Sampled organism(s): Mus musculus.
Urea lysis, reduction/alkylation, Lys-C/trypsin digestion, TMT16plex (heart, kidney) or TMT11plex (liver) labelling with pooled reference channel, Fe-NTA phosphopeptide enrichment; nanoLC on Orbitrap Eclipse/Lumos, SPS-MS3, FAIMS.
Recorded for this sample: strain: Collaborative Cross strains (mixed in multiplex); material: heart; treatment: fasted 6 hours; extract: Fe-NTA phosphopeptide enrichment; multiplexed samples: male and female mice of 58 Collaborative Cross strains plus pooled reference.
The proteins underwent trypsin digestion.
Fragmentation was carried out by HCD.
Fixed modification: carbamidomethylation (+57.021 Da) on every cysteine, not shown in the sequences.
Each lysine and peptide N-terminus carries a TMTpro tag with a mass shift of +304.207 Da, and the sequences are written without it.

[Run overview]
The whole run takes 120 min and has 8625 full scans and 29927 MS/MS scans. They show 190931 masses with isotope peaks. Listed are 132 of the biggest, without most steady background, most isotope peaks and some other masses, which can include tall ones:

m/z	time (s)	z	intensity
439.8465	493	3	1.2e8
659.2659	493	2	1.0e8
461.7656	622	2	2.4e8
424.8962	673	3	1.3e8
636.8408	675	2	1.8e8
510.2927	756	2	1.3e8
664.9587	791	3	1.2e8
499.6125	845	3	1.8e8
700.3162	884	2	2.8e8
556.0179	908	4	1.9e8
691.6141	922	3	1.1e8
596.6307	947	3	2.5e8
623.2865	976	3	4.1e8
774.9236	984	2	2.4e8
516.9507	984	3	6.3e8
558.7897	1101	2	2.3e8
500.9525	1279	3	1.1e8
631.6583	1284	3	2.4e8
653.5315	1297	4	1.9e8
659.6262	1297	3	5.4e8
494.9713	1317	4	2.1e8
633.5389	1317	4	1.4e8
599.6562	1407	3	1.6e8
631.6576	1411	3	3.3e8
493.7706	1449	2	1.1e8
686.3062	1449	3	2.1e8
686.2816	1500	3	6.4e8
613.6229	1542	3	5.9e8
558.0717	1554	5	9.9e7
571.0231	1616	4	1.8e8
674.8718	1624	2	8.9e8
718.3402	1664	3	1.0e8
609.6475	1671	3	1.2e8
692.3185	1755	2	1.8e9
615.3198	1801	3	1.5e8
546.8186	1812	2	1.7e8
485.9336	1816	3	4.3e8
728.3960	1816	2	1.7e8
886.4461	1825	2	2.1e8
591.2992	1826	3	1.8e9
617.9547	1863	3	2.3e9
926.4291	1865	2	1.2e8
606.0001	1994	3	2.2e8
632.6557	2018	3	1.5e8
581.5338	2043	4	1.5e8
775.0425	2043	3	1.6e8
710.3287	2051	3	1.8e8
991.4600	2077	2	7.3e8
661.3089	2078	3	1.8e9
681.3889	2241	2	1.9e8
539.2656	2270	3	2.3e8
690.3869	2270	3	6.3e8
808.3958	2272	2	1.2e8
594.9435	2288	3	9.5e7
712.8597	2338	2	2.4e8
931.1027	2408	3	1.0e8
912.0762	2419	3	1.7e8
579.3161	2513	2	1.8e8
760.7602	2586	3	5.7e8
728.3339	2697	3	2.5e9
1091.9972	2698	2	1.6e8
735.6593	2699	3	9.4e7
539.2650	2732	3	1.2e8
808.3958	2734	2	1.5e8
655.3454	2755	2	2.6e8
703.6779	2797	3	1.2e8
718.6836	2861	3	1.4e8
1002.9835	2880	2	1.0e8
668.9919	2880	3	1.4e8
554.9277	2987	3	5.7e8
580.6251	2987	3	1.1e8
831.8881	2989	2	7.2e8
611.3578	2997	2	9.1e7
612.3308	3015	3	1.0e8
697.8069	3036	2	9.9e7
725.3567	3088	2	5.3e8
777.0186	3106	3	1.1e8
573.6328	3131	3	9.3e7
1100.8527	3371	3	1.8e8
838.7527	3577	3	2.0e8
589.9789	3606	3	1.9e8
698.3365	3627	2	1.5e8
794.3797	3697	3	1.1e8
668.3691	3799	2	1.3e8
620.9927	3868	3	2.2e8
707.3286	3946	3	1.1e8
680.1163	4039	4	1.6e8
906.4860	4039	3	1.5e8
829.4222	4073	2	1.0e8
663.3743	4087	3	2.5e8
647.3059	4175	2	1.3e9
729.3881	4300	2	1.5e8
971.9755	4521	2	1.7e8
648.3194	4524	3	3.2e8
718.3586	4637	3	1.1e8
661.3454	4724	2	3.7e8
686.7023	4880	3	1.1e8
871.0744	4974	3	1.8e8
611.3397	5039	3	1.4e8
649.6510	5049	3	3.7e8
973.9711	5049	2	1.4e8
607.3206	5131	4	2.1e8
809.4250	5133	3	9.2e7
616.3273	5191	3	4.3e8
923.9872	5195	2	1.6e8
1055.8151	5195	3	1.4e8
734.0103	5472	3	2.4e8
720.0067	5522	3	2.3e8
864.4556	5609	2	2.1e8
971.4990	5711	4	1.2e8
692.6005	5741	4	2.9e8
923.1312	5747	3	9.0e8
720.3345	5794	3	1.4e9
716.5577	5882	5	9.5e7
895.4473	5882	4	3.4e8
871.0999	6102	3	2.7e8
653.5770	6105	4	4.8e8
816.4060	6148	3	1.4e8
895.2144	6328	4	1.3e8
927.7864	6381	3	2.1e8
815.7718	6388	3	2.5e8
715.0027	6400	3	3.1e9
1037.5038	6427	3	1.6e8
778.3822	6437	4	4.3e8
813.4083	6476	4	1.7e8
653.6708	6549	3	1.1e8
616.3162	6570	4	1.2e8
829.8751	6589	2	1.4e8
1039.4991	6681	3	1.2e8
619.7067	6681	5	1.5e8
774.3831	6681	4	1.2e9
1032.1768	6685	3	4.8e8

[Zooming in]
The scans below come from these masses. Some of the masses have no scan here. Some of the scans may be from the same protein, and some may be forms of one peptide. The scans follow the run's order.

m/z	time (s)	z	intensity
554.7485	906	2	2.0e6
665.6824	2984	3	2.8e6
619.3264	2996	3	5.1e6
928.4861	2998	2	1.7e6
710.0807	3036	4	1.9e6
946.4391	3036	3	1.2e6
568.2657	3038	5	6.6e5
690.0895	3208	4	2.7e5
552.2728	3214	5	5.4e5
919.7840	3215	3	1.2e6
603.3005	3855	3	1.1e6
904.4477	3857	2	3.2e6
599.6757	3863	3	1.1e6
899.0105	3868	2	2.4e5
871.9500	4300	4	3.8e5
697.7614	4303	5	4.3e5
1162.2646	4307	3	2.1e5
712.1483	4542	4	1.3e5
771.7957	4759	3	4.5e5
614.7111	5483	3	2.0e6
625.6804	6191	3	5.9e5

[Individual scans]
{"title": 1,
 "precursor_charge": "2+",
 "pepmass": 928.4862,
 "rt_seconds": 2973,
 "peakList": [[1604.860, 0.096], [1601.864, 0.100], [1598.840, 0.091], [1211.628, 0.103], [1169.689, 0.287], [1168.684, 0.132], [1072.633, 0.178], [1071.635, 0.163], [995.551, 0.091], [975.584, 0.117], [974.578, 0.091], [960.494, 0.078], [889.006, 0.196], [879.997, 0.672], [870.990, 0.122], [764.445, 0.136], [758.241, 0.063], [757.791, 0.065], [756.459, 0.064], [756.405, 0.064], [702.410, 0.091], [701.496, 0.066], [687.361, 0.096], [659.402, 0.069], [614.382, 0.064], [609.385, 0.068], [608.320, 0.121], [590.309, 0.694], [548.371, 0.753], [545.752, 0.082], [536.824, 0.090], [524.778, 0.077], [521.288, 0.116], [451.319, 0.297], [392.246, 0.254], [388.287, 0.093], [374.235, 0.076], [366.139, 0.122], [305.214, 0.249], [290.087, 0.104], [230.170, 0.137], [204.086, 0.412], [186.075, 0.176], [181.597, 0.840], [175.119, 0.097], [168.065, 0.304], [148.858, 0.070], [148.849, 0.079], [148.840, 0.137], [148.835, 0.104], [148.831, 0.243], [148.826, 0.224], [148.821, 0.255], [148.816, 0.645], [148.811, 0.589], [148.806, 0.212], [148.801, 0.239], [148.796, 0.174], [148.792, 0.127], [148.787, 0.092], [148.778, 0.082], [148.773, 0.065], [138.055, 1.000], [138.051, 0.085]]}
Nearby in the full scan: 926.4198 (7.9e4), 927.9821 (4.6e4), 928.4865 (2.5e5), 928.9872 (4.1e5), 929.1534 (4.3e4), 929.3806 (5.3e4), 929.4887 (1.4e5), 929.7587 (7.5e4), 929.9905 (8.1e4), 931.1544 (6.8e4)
Fragment matches:
451.319  y1 +K
548.371  y2 +P
764.445  y4 +SE
974.578  y6 +PL
1071.635  y7 +P
1168.684  y8 +P
392.246  b1 +S
521.288  b2 +E
659.402  y3-18
590.309  b3-98
687.361  b4-98
305.214  cleaved tag
1072.633  y7 13C
Sequence: SES(+79.97)PPPLSEPK, 0.99
From: Bromodomain-containing protein 3 (Brd3, Q8K2F0)

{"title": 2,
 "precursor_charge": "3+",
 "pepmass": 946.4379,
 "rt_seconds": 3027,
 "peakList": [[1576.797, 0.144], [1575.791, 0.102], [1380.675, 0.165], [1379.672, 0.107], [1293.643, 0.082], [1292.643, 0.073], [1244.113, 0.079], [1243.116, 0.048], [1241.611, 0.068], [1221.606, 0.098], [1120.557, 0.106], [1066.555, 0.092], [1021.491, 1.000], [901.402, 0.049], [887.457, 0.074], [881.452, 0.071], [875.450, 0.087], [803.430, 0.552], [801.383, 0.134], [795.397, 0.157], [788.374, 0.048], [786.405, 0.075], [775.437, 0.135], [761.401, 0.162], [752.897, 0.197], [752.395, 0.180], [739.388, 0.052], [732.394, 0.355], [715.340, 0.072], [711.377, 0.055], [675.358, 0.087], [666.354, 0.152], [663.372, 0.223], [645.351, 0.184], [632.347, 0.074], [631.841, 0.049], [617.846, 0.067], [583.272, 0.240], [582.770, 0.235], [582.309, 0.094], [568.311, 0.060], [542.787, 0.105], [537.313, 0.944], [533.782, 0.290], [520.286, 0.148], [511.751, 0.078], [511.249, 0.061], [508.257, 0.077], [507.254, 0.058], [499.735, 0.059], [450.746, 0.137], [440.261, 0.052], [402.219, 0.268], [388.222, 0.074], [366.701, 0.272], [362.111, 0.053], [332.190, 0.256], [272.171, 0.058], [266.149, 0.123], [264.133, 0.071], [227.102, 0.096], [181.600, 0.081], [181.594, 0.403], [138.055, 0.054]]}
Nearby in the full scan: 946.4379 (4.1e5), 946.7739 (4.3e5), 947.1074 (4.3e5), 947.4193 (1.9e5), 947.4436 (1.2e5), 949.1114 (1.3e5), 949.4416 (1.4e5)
Fragment matches:
272.171  y2 +PR
440.261  y4 +PA
537.313  y5 +P
666.354  y6 +E
795.397  y7 +E
1021.491  y9 +PE
511.249  y9(2+)
1120.557  y10 +V
1221.606  y11 +T
1292.643  y12 +A
1379.672  y13 +S
1575.791  y15 +PV
663.372  b3 +RSD
332.190  b3(2+)
901.402  b5 +S(+79.97)A
499.735  b6(2+) +P
520.286  y5-17
732.394  b4-98
366.701  b4-98(2+)
803.430  b5-98
402.219  b5-98(2+)
450.746  b6-98(2+)
582.770  b8-98(2+)
227.102  int PE
266.149  int APP
362.111  int PPS(+79.97)
511.751  y9(2+) 13C
583.272  b8-98(2+) 13C
1293.643  y12 13C
1380.675  y13 13C
1576.797  y15 13C
Sequence: RSDS(+79.97)APPS(+79.97)PVSATVPEEEPPAPR, 0.99
From: Junctophilin-2 (Jph2, Q9ET78)

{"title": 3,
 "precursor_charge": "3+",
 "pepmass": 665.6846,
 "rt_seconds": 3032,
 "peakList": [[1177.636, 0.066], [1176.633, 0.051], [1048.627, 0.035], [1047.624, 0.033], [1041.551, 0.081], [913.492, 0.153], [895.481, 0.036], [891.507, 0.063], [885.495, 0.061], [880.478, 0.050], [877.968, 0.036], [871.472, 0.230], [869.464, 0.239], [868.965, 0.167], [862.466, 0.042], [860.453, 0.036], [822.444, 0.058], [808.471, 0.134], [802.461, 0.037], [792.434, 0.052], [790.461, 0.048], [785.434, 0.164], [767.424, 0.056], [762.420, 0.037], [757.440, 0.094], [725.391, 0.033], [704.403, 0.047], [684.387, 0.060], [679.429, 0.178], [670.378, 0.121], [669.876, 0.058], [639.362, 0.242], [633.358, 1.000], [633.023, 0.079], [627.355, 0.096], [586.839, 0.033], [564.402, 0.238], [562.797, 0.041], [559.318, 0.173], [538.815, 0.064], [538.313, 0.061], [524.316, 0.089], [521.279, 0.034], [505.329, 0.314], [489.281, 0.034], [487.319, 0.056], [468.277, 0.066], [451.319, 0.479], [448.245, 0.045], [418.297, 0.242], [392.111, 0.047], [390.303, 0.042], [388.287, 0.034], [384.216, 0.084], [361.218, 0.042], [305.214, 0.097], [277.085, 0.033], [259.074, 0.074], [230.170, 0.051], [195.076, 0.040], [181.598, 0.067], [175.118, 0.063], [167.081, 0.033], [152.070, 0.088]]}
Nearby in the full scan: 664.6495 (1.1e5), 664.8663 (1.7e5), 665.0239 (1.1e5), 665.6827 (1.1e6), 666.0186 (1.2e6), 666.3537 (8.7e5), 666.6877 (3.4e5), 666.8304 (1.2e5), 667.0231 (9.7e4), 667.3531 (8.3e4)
Fragment matches:
175.118  y1 +R
559.318  y5
468.277  b1 +Y
361.218  b3(2+) +PR
538.313  b7(2+)
586.839  b8(2+) +P
725.391  y7-98
822.444  y8-98
1176.633  y12-98
704.403  b3-17
669.876  b10-98(2+)
633.023  prec-98(3+)
305.214  cleaved tag
538.815  b7(2+) 13C
1177.636  y12-98 13C
Sequence: YPRPASVPPS(+79.97)PSLSR, 0.90
From: Glycogen [starch] synthase, muscle (Gys1, Q9Z1E4)

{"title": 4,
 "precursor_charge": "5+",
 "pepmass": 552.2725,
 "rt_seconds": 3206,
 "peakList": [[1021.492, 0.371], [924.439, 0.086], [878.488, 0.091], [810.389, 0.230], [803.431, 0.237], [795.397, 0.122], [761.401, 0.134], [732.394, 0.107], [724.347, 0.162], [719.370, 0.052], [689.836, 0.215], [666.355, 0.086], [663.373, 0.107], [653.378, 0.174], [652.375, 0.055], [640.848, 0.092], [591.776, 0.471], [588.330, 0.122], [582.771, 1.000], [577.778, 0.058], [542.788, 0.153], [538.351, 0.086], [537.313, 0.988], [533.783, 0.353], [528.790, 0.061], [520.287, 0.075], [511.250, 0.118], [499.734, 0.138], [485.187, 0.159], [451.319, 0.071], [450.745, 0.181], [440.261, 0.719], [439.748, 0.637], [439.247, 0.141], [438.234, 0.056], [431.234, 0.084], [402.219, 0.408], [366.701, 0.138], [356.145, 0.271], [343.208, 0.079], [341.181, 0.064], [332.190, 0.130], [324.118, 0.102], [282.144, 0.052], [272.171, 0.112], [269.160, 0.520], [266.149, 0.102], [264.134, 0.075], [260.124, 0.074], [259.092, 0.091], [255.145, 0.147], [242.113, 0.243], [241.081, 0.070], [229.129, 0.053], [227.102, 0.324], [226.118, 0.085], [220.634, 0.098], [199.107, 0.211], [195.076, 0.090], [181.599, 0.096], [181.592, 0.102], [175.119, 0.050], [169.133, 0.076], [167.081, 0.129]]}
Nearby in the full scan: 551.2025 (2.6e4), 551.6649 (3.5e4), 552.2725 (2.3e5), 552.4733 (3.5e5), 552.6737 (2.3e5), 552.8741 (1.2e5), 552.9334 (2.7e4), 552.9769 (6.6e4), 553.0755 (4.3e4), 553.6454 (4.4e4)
Against scan 2, the neutral mass is about 79.97 Da lighter. Shared peaks include that scan's b6(2+), y2, y4, y5, y6, y7, y9 and y9(2+).
Fragment matches:
175.119  y1 +R
272.171  y2 +P
343.208  y3 +A
440.261  y4 +P
220.634  y4(2+)
537.313  y5 +P
269.160  y5(2+)
666.355  y6 +E
795.397  y7 +E
924.439  y8 +E
1021.492  y9 +P
511.250  y9(2+)
663.373  b3 +RSD
332.190  b3(2+)
499.734  b6(2+) +S(+79.97)AP
591.776  b8(2+) +PS
689.836  b10(2+) +PV
255.145  y2-17
520.287  y5-17
732.394  b4-98
366.701  b4-98(2+)
803.431  b5-98
402.219  b5-98(2+)
450.745  b6-98(2+)
542.788  b8-98(2+)
582.771  b8-18(2+)
640.848  b10-98(2+)
724.347  b11-18(2+)
810.389  b13-18(2+)
199.107  int PE-28
227.102  int PE
241.081  int EE-18
242.113  int SAT-18
259.092  int EE
260.124  int SAT
264.134  int PPS-18
266.149  int APP
282.144  int PPS
356.145  int PEE
485.187  int PEEE
Sequence: RSDS(+79.97)APPSPVSATVPEEEPPAPR, 0.98
From: Junctophilin-2 (Jph2, Q9ET78)

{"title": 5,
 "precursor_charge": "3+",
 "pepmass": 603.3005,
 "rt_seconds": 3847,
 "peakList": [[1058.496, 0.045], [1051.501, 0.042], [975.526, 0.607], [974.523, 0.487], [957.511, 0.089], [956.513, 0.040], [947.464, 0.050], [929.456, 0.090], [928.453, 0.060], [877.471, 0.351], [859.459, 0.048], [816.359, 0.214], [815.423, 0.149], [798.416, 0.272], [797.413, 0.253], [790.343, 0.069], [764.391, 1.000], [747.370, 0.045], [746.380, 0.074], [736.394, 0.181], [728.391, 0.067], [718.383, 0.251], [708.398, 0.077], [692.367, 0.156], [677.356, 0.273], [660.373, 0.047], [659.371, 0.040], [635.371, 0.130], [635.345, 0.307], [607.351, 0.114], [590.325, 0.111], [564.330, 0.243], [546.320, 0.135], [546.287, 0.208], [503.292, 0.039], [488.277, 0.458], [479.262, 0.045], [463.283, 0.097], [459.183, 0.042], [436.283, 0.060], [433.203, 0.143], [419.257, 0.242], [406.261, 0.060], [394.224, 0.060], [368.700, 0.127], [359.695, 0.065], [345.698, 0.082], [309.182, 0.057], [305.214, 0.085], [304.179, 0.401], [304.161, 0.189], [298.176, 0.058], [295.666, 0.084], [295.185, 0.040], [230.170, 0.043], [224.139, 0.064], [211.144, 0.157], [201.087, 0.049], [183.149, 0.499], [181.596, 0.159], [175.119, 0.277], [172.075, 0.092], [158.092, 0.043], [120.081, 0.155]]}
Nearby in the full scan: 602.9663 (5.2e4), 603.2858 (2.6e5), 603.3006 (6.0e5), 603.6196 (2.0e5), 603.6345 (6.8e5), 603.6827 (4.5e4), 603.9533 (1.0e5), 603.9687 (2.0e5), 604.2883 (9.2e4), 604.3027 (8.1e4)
Fragment matches:
175.119  y1 +R
503.292  y4 +NTI
590.325  y5 +S
295.666  y5(2+)
677.356  y6 +S
764.391  y7 +S
877.471  y8 +L
974.523  y9 +P
419.257  b1 +N
158.092  y1-17
746.380  y7-18
859.459  y8-18
956.513  y9-18
488.277  b2-98
635.345  b3-98
736.394  b4-98
816.359  b4-18
183.149  int PL-28
211.144  int PL
298.176  int PLS
120.081  Imm-F
305.214  cleaved tag
Sequence: NS(+79.97)FTPLSSSNTIR, 0.98
From: 6-phosphofructo-2-kinase/fructose-2,6-bisphosphatase 2 (Pfkfb2, P70265)

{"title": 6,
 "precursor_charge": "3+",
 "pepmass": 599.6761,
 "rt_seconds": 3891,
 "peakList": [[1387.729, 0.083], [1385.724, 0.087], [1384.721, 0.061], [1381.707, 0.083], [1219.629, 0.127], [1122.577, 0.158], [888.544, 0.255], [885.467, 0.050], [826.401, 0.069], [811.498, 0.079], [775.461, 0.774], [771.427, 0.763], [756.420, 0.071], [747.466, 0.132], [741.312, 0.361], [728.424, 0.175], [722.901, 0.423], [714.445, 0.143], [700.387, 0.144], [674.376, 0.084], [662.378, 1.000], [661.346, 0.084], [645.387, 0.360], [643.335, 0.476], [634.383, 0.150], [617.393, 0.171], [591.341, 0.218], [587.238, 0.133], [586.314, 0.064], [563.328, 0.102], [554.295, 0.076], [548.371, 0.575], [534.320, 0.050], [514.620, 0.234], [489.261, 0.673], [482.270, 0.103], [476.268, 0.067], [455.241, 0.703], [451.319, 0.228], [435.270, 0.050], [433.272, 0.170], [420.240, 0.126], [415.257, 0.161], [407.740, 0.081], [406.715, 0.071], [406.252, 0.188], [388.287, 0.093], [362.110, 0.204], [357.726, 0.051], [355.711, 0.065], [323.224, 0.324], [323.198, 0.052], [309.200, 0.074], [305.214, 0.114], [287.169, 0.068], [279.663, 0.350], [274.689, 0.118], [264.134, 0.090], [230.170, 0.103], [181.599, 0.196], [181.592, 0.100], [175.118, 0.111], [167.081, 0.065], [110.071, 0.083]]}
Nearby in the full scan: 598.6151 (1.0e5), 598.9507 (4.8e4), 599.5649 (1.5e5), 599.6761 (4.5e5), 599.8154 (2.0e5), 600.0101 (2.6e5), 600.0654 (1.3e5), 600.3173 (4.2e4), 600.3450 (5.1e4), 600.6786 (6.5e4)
Fragment matches:
451.319  y1 +K
548.371  y2 +P
274.689  y2(2+)
406.715  y4(2+) +PS(+79.97)
455.241  y5(2+) +P
433.272  b1 +Q
534.320  b2 +T
591.341  b3 +G
662.378  b4 +A
775.461  b5 +I
888.544  b6 +L
617.393  y3-98
309.200  y3-98(2+)
714.445  y4-98
357.726  y4-98(2+)
811.498  y5-98
406.252  y5-98(2+)
634.383  a4
747.466  a5
362.110  int PPS(+79.97)
305.214  cleaved tag
Sequence: QTGAILPPS(+79.97)PK, 0.99
From: Lipoamide acyltransferase component of branched-chain alpha-keto acid dehydrogenase complex, mitochondrial (Dbt, P53395)

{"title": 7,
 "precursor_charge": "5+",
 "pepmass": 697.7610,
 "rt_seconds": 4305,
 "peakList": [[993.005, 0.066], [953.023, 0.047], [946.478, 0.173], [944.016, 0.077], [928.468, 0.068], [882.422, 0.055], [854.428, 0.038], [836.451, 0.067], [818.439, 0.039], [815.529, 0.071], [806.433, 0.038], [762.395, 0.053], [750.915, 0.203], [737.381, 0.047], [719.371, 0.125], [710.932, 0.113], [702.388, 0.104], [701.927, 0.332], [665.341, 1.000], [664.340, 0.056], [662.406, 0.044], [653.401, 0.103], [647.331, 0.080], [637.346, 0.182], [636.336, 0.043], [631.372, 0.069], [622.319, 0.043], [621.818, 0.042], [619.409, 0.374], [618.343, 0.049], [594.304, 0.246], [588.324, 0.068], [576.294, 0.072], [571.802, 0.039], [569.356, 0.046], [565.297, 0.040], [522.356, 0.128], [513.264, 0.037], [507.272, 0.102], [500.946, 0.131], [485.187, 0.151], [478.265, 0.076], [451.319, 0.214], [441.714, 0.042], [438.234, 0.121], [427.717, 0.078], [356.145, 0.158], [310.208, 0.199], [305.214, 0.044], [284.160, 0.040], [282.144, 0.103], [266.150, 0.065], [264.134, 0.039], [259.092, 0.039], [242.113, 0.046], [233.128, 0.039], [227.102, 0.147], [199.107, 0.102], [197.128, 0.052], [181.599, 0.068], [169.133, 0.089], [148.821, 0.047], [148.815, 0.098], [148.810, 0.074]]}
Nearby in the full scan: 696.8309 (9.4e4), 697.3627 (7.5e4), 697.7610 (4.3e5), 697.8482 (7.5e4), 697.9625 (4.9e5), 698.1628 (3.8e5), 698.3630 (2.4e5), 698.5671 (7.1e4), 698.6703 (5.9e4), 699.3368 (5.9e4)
Fragment matches:
451.319  y1 +K
522.356  y2 +A
619.409  y3 +P
310.208  y3(2+)
815.529  y5 +PV
618.343  y8(2+) +PRS(+79.97)
702.388  y10(2+) +PA
750.915  y11(2+) +P
500.946  y11(3+)
993.005  y15(2+)
507.272  b2 +SD
594.304  b3 +S
665.341  b4 +A
762.395  b5 +P
946.478  b7 +PS
569.356  y8-98(2+)
653.401  y10-98(2+)
701.927  y11-98(2+)
806.433  y12-18(2+)
944.016  y15-98(2+)
576.294  b3-18
647.331  b4-18
928.468  b7-18
637.346  a4
169.133  int PV-28
197.128  int PV
199.107  int PE-28
227.102  int PE
259.092  int EE
264.134  int PPS-18
266.150  int APP
282.144  int PPS
284.160  int SPV
356.145  int PEE
478.265  int PPSPV
485.187  int PEEE
565.297  int PPSPVS
305.214  cleaved tag
Sequence: SDSAPPSPVSATVPEEEPPAPRS(+79.97)PVPAK, 0.90
From: Junctophilin-2 (Jph2, Q9ET78)

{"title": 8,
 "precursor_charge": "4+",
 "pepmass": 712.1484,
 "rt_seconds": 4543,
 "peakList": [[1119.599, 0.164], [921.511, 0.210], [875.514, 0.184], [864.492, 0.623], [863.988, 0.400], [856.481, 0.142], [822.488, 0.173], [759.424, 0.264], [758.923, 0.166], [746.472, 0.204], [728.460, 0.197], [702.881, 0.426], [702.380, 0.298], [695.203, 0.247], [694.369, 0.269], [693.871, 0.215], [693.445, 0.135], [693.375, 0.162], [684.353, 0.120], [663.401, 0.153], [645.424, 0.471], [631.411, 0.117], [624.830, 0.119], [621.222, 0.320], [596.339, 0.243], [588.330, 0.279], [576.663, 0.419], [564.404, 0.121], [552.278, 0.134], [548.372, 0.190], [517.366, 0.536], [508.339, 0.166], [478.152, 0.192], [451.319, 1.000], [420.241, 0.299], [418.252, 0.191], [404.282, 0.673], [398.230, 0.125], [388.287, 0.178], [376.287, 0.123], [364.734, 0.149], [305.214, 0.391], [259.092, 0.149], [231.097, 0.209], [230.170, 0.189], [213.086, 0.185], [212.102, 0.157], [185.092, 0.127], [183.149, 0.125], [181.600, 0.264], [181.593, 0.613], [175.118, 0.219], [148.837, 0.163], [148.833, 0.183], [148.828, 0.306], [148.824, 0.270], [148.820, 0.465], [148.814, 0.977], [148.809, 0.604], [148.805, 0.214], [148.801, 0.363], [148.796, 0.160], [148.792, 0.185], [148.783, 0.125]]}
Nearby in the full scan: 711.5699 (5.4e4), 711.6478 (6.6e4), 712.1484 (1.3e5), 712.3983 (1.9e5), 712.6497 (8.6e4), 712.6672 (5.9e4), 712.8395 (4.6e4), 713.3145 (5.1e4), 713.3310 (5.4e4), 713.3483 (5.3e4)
Fragment matches:
175.118  y1 +R
418.252  y3 +RS
596.339  y7(2+)
702.380  y9(2+) +PD
758.923  y10(2+) +L
863.988  y12(2+) +PL
404.282  b1 +V
517.366  b2 +L
645.424  b3 +Q
746.472  b4 +T
875.514  b5 +E
693.375  y9-18(2+)
693.871  y9-17(2+)
728.460  b4-18
376.287  a1
305.214  cleaved tag
694.369  y9-17(2+) 13C
702.881  y9(2+) 13C
759.424  y10(2+) 13C
864.492  y12(2+) 13C
Sequence: VLQTEENPLLPDEKPDRSR isolated at M+1, 0.95
From: Ecto-ADP-ribosyltransferase 3 (Art3, Q8R2G4)

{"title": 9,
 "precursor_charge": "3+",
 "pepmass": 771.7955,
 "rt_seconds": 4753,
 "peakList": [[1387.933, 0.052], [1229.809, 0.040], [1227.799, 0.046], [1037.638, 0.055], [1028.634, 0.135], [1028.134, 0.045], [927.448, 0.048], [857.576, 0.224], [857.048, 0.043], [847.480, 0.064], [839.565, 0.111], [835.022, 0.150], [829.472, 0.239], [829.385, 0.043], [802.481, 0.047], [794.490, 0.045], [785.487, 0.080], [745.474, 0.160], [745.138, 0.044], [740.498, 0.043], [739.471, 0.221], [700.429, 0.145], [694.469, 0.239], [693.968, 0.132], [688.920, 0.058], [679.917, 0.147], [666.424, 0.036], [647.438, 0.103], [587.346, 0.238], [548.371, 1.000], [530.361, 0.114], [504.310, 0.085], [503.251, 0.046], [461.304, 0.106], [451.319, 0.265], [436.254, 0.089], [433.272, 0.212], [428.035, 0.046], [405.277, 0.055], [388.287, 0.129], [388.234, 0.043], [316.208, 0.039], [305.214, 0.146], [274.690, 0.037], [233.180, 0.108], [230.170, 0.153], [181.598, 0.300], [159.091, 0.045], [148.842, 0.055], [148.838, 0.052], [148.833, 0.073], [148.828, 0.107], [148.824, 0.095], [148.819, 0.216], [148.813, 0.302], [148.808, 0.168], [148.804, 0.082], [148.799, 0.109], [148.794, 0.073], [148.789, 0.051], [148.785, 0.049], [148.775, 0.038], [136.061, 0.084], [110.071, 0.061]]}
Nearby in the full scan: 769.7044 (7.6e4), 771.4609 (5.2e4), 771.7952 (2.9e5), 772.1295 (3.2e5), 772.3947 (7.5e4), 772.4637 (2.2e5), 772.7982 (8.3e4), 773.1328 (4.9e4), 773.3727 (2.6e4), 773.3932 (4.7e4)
Fragment matches:
451.319  y1 +K
548.371  y2 +P
274.690  y2(2+)
647.438  y3 +V
857.576  y5 +PI
693.968  y7(2+) +PK
433.272  b1 +Q
504.310  b2 +A
927.448  b5 +T(+79.97)LE
530.361  y2-18
587.346  b3-98
700.429  b4-98
829.472  b5-98
679.917  b7-98(2+)
405.277  a1
740.498  int PKPI
839.565  int PKPIV
305.214  cleaved tag
Sequence: QAT(+79.97)LEPKPIVPK, 0.99
From: Junctophilin-2 (Jph2, Q9ET78)

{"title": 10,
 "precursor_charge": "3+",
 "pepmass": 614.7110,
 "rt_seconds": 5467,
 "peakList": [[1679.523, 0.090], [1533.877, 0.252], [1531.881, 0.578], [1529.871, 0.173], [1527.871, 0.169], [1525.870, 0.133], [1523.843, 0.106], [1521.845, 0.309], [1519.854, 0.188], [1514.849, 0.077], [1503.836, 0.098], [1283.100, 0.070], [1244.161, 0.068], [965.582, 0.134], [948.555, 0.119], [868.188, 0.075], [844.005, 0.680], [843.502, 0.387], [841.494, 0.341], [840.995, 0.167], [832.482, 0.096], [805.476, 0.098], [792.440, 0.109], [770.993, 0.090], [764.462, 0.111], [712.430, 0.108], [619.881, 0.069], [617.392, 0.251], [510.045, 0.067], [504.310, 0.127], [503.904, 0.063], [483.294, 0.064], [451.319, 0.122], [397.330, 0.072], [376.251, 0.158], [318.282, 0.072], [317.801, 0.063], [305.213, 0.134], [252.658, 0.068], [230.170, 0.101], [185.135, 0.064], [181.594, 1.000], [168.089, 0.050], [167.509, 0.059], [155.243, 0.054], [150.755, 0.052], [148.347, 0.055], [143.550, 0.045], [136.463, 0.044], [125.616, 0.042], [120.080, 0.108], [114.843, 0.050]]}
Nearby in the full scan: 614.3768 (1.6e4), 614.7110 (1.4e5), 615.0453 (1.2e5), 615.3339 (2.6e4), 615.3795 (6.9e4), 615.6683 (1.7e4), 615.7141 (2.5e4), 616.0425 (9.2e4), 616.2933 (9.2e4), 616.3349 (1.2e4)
Fragment matches:
451.319  y1 +K
712.430  y3 +NF
965.582  y5 +PR
483.294  y5(2+)
376.251  b1 +A
504.310  b2 +Q
617.392  b3 +L
764.462  b4 +F
948.555  y5-17
120.080  Imm-F
305.213  cleaved tag
Sequence: AQLFLPRNFK, 0.99
From: Ecto-ADP-ribosyltransferase 3 (Art3, Q8R2G4)

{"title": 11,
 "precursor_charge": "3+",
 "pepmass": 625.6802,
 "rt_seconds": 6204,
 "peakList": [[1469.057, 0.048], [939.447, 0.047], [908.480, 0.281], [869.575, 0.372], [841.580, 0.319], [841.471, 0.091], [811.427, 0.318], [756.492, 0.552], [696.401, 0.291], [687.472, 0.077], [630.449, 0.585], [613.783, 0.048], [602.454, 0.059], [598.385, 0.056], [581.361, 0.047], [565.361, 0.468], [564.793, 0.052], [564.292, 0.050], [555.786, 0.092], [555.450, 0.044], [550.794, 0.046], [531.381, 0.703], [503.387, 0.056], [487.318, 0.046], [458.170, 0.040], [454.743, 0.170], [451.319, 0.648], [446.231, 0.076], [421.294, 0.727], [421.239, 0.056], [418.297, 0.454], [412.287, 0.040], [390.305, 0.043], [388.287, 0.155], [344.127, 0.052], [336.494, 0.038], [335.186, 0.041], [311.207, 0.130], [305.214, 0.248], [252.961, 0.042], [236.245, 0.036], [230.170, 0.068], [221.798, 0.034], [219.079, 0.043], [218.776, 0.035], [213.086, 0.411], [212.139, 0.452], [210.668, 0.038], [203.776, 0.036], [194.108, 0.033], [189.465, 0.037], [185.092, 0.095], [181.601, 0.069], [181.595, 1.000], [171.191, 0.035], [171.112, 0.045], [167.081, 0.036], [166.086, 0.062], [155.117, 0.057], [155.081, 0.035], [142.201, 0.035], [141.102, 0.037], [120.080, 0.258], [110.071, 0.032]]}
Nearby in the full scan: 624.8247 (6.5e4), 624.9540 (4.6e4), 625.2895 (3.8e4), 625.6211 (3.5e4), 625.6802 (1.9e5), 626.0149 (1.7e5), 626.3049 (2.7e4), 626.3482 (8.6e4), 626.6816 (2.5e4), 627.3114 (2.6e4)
Fragment matches:
451.319  y1 +K
565.361  y2 +N
696.401  y3 +M
811.427  y4 +D
908.480  y5 +P
454.743  y5(2+)
418.297  b1 +L
531.381  b2 +L
630.449  b3 +V
687.472  b4 +G
446.231  y5-17(2+)
756.492  b5-98
869.575  b6-98
390.305  a1
503.387  a2
602.454  a3
185.092  int PD-28
213.086  int PD
344.127  int PDM
458.170  int PDMN
305.214  cleaved tag
Sequence: LLVGS(+79.97)LPDMNK, 0.99
From: Glycogen [starch] synthase, muscle (Gys1, Q9Z1E4)

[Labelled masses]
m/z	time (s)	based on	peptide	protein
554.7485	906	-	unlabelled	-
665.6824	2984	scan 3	YPRPASVPPS(+79.97)PSLSR	Gys1
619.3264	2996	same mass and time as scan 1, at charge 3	SES(+79.97)PPPLSEPK	Brd3
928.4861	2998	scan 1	SES(+79.97)PPPLSEPK	Brd3
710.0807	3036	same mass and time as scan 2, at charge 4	RSDS(+79.97)APPS(+79.97)PVSATVPEEEPPAPR	Jph2
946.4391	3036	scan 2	RSDS(+79.97)APPS(+79.97)PVSATVPEEEPPAPR	Jph2
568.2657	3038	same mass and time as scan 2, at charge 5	RSDS(+79.97)APPS(+79.97)PVSATVPEEEPPAPR	Jph2
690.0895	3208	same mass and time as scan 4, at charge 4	RSDS(+79.97)APPSPVSATVPEEEPPAPR	Jph2
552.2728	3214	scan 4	RSDS(+79.97)APPSPVSATVPEEEPPAPR	Jph2
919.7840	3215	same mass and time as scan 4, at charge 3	RSDS(+79.97)APPSPVSATVPEEEPPAPR	Jph2
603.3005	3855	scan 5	NS(+79.97)FTPLSSSNTIR	Pfkfb2
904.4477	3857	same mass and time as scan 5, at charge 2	NS(+79.97)FTPLSSSNTIR	Pfkfb2
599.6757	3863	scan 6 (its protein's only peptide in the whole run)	QTGAILPPS(+79.97)PK	Dbt (rests on one peptide)
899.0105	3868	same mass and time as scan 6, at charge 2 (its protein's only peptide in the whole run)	QTGAILPPS(+79.97)PK	Dbt (rests on one peptide)
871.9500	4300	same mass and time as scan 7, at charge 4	SDSAPPSPVSATVPEEEPPAPRS(+79.97)PVPAK	Jph2
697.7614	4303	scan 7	SDSAPPSPVSATVPEEEPPAPRS(+79.97)PVPAK	Jph2
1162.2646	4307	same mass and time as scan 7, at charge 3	SDSAPPSPVSATVPEEEPPAPRS(+79.97)PVPAK	Jph2
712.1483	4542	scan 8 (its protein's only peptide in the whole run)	VLQTEENPLLPDEKPDRSR isolated at M+1	Art3 (rests on one peptide)
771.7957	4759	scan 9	QAT(+79.97)LEPKPIVPK	Jph2
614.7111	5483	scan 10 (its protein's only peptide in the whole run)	AQLFLPRNFK	Art3 (rests on one peptide)
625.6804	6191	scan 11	LLVGS(+79.97)LPDMNK	Gys1

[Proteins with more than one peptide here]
- Scans 2, 4, 7 and 9: 3 peptides of Junctophilin-2 (Jph2, Q9ET78). These scans cover residues 590-630 of its 696 residues.
- Scans 3 and 11: 2 peptides of Glycogen [starch] synthase, muscle (Gys1, Q9Z1E4). These scans cover residues 408-418 and 636-650 of its 738 residues.
- Scans 8 and 10: 2 peptides of Ecto-ADP-ribosyltransferase 3 (Art3, Q8R2G4). These scans cover residues 82-91 and 306-324 of its 371 residues.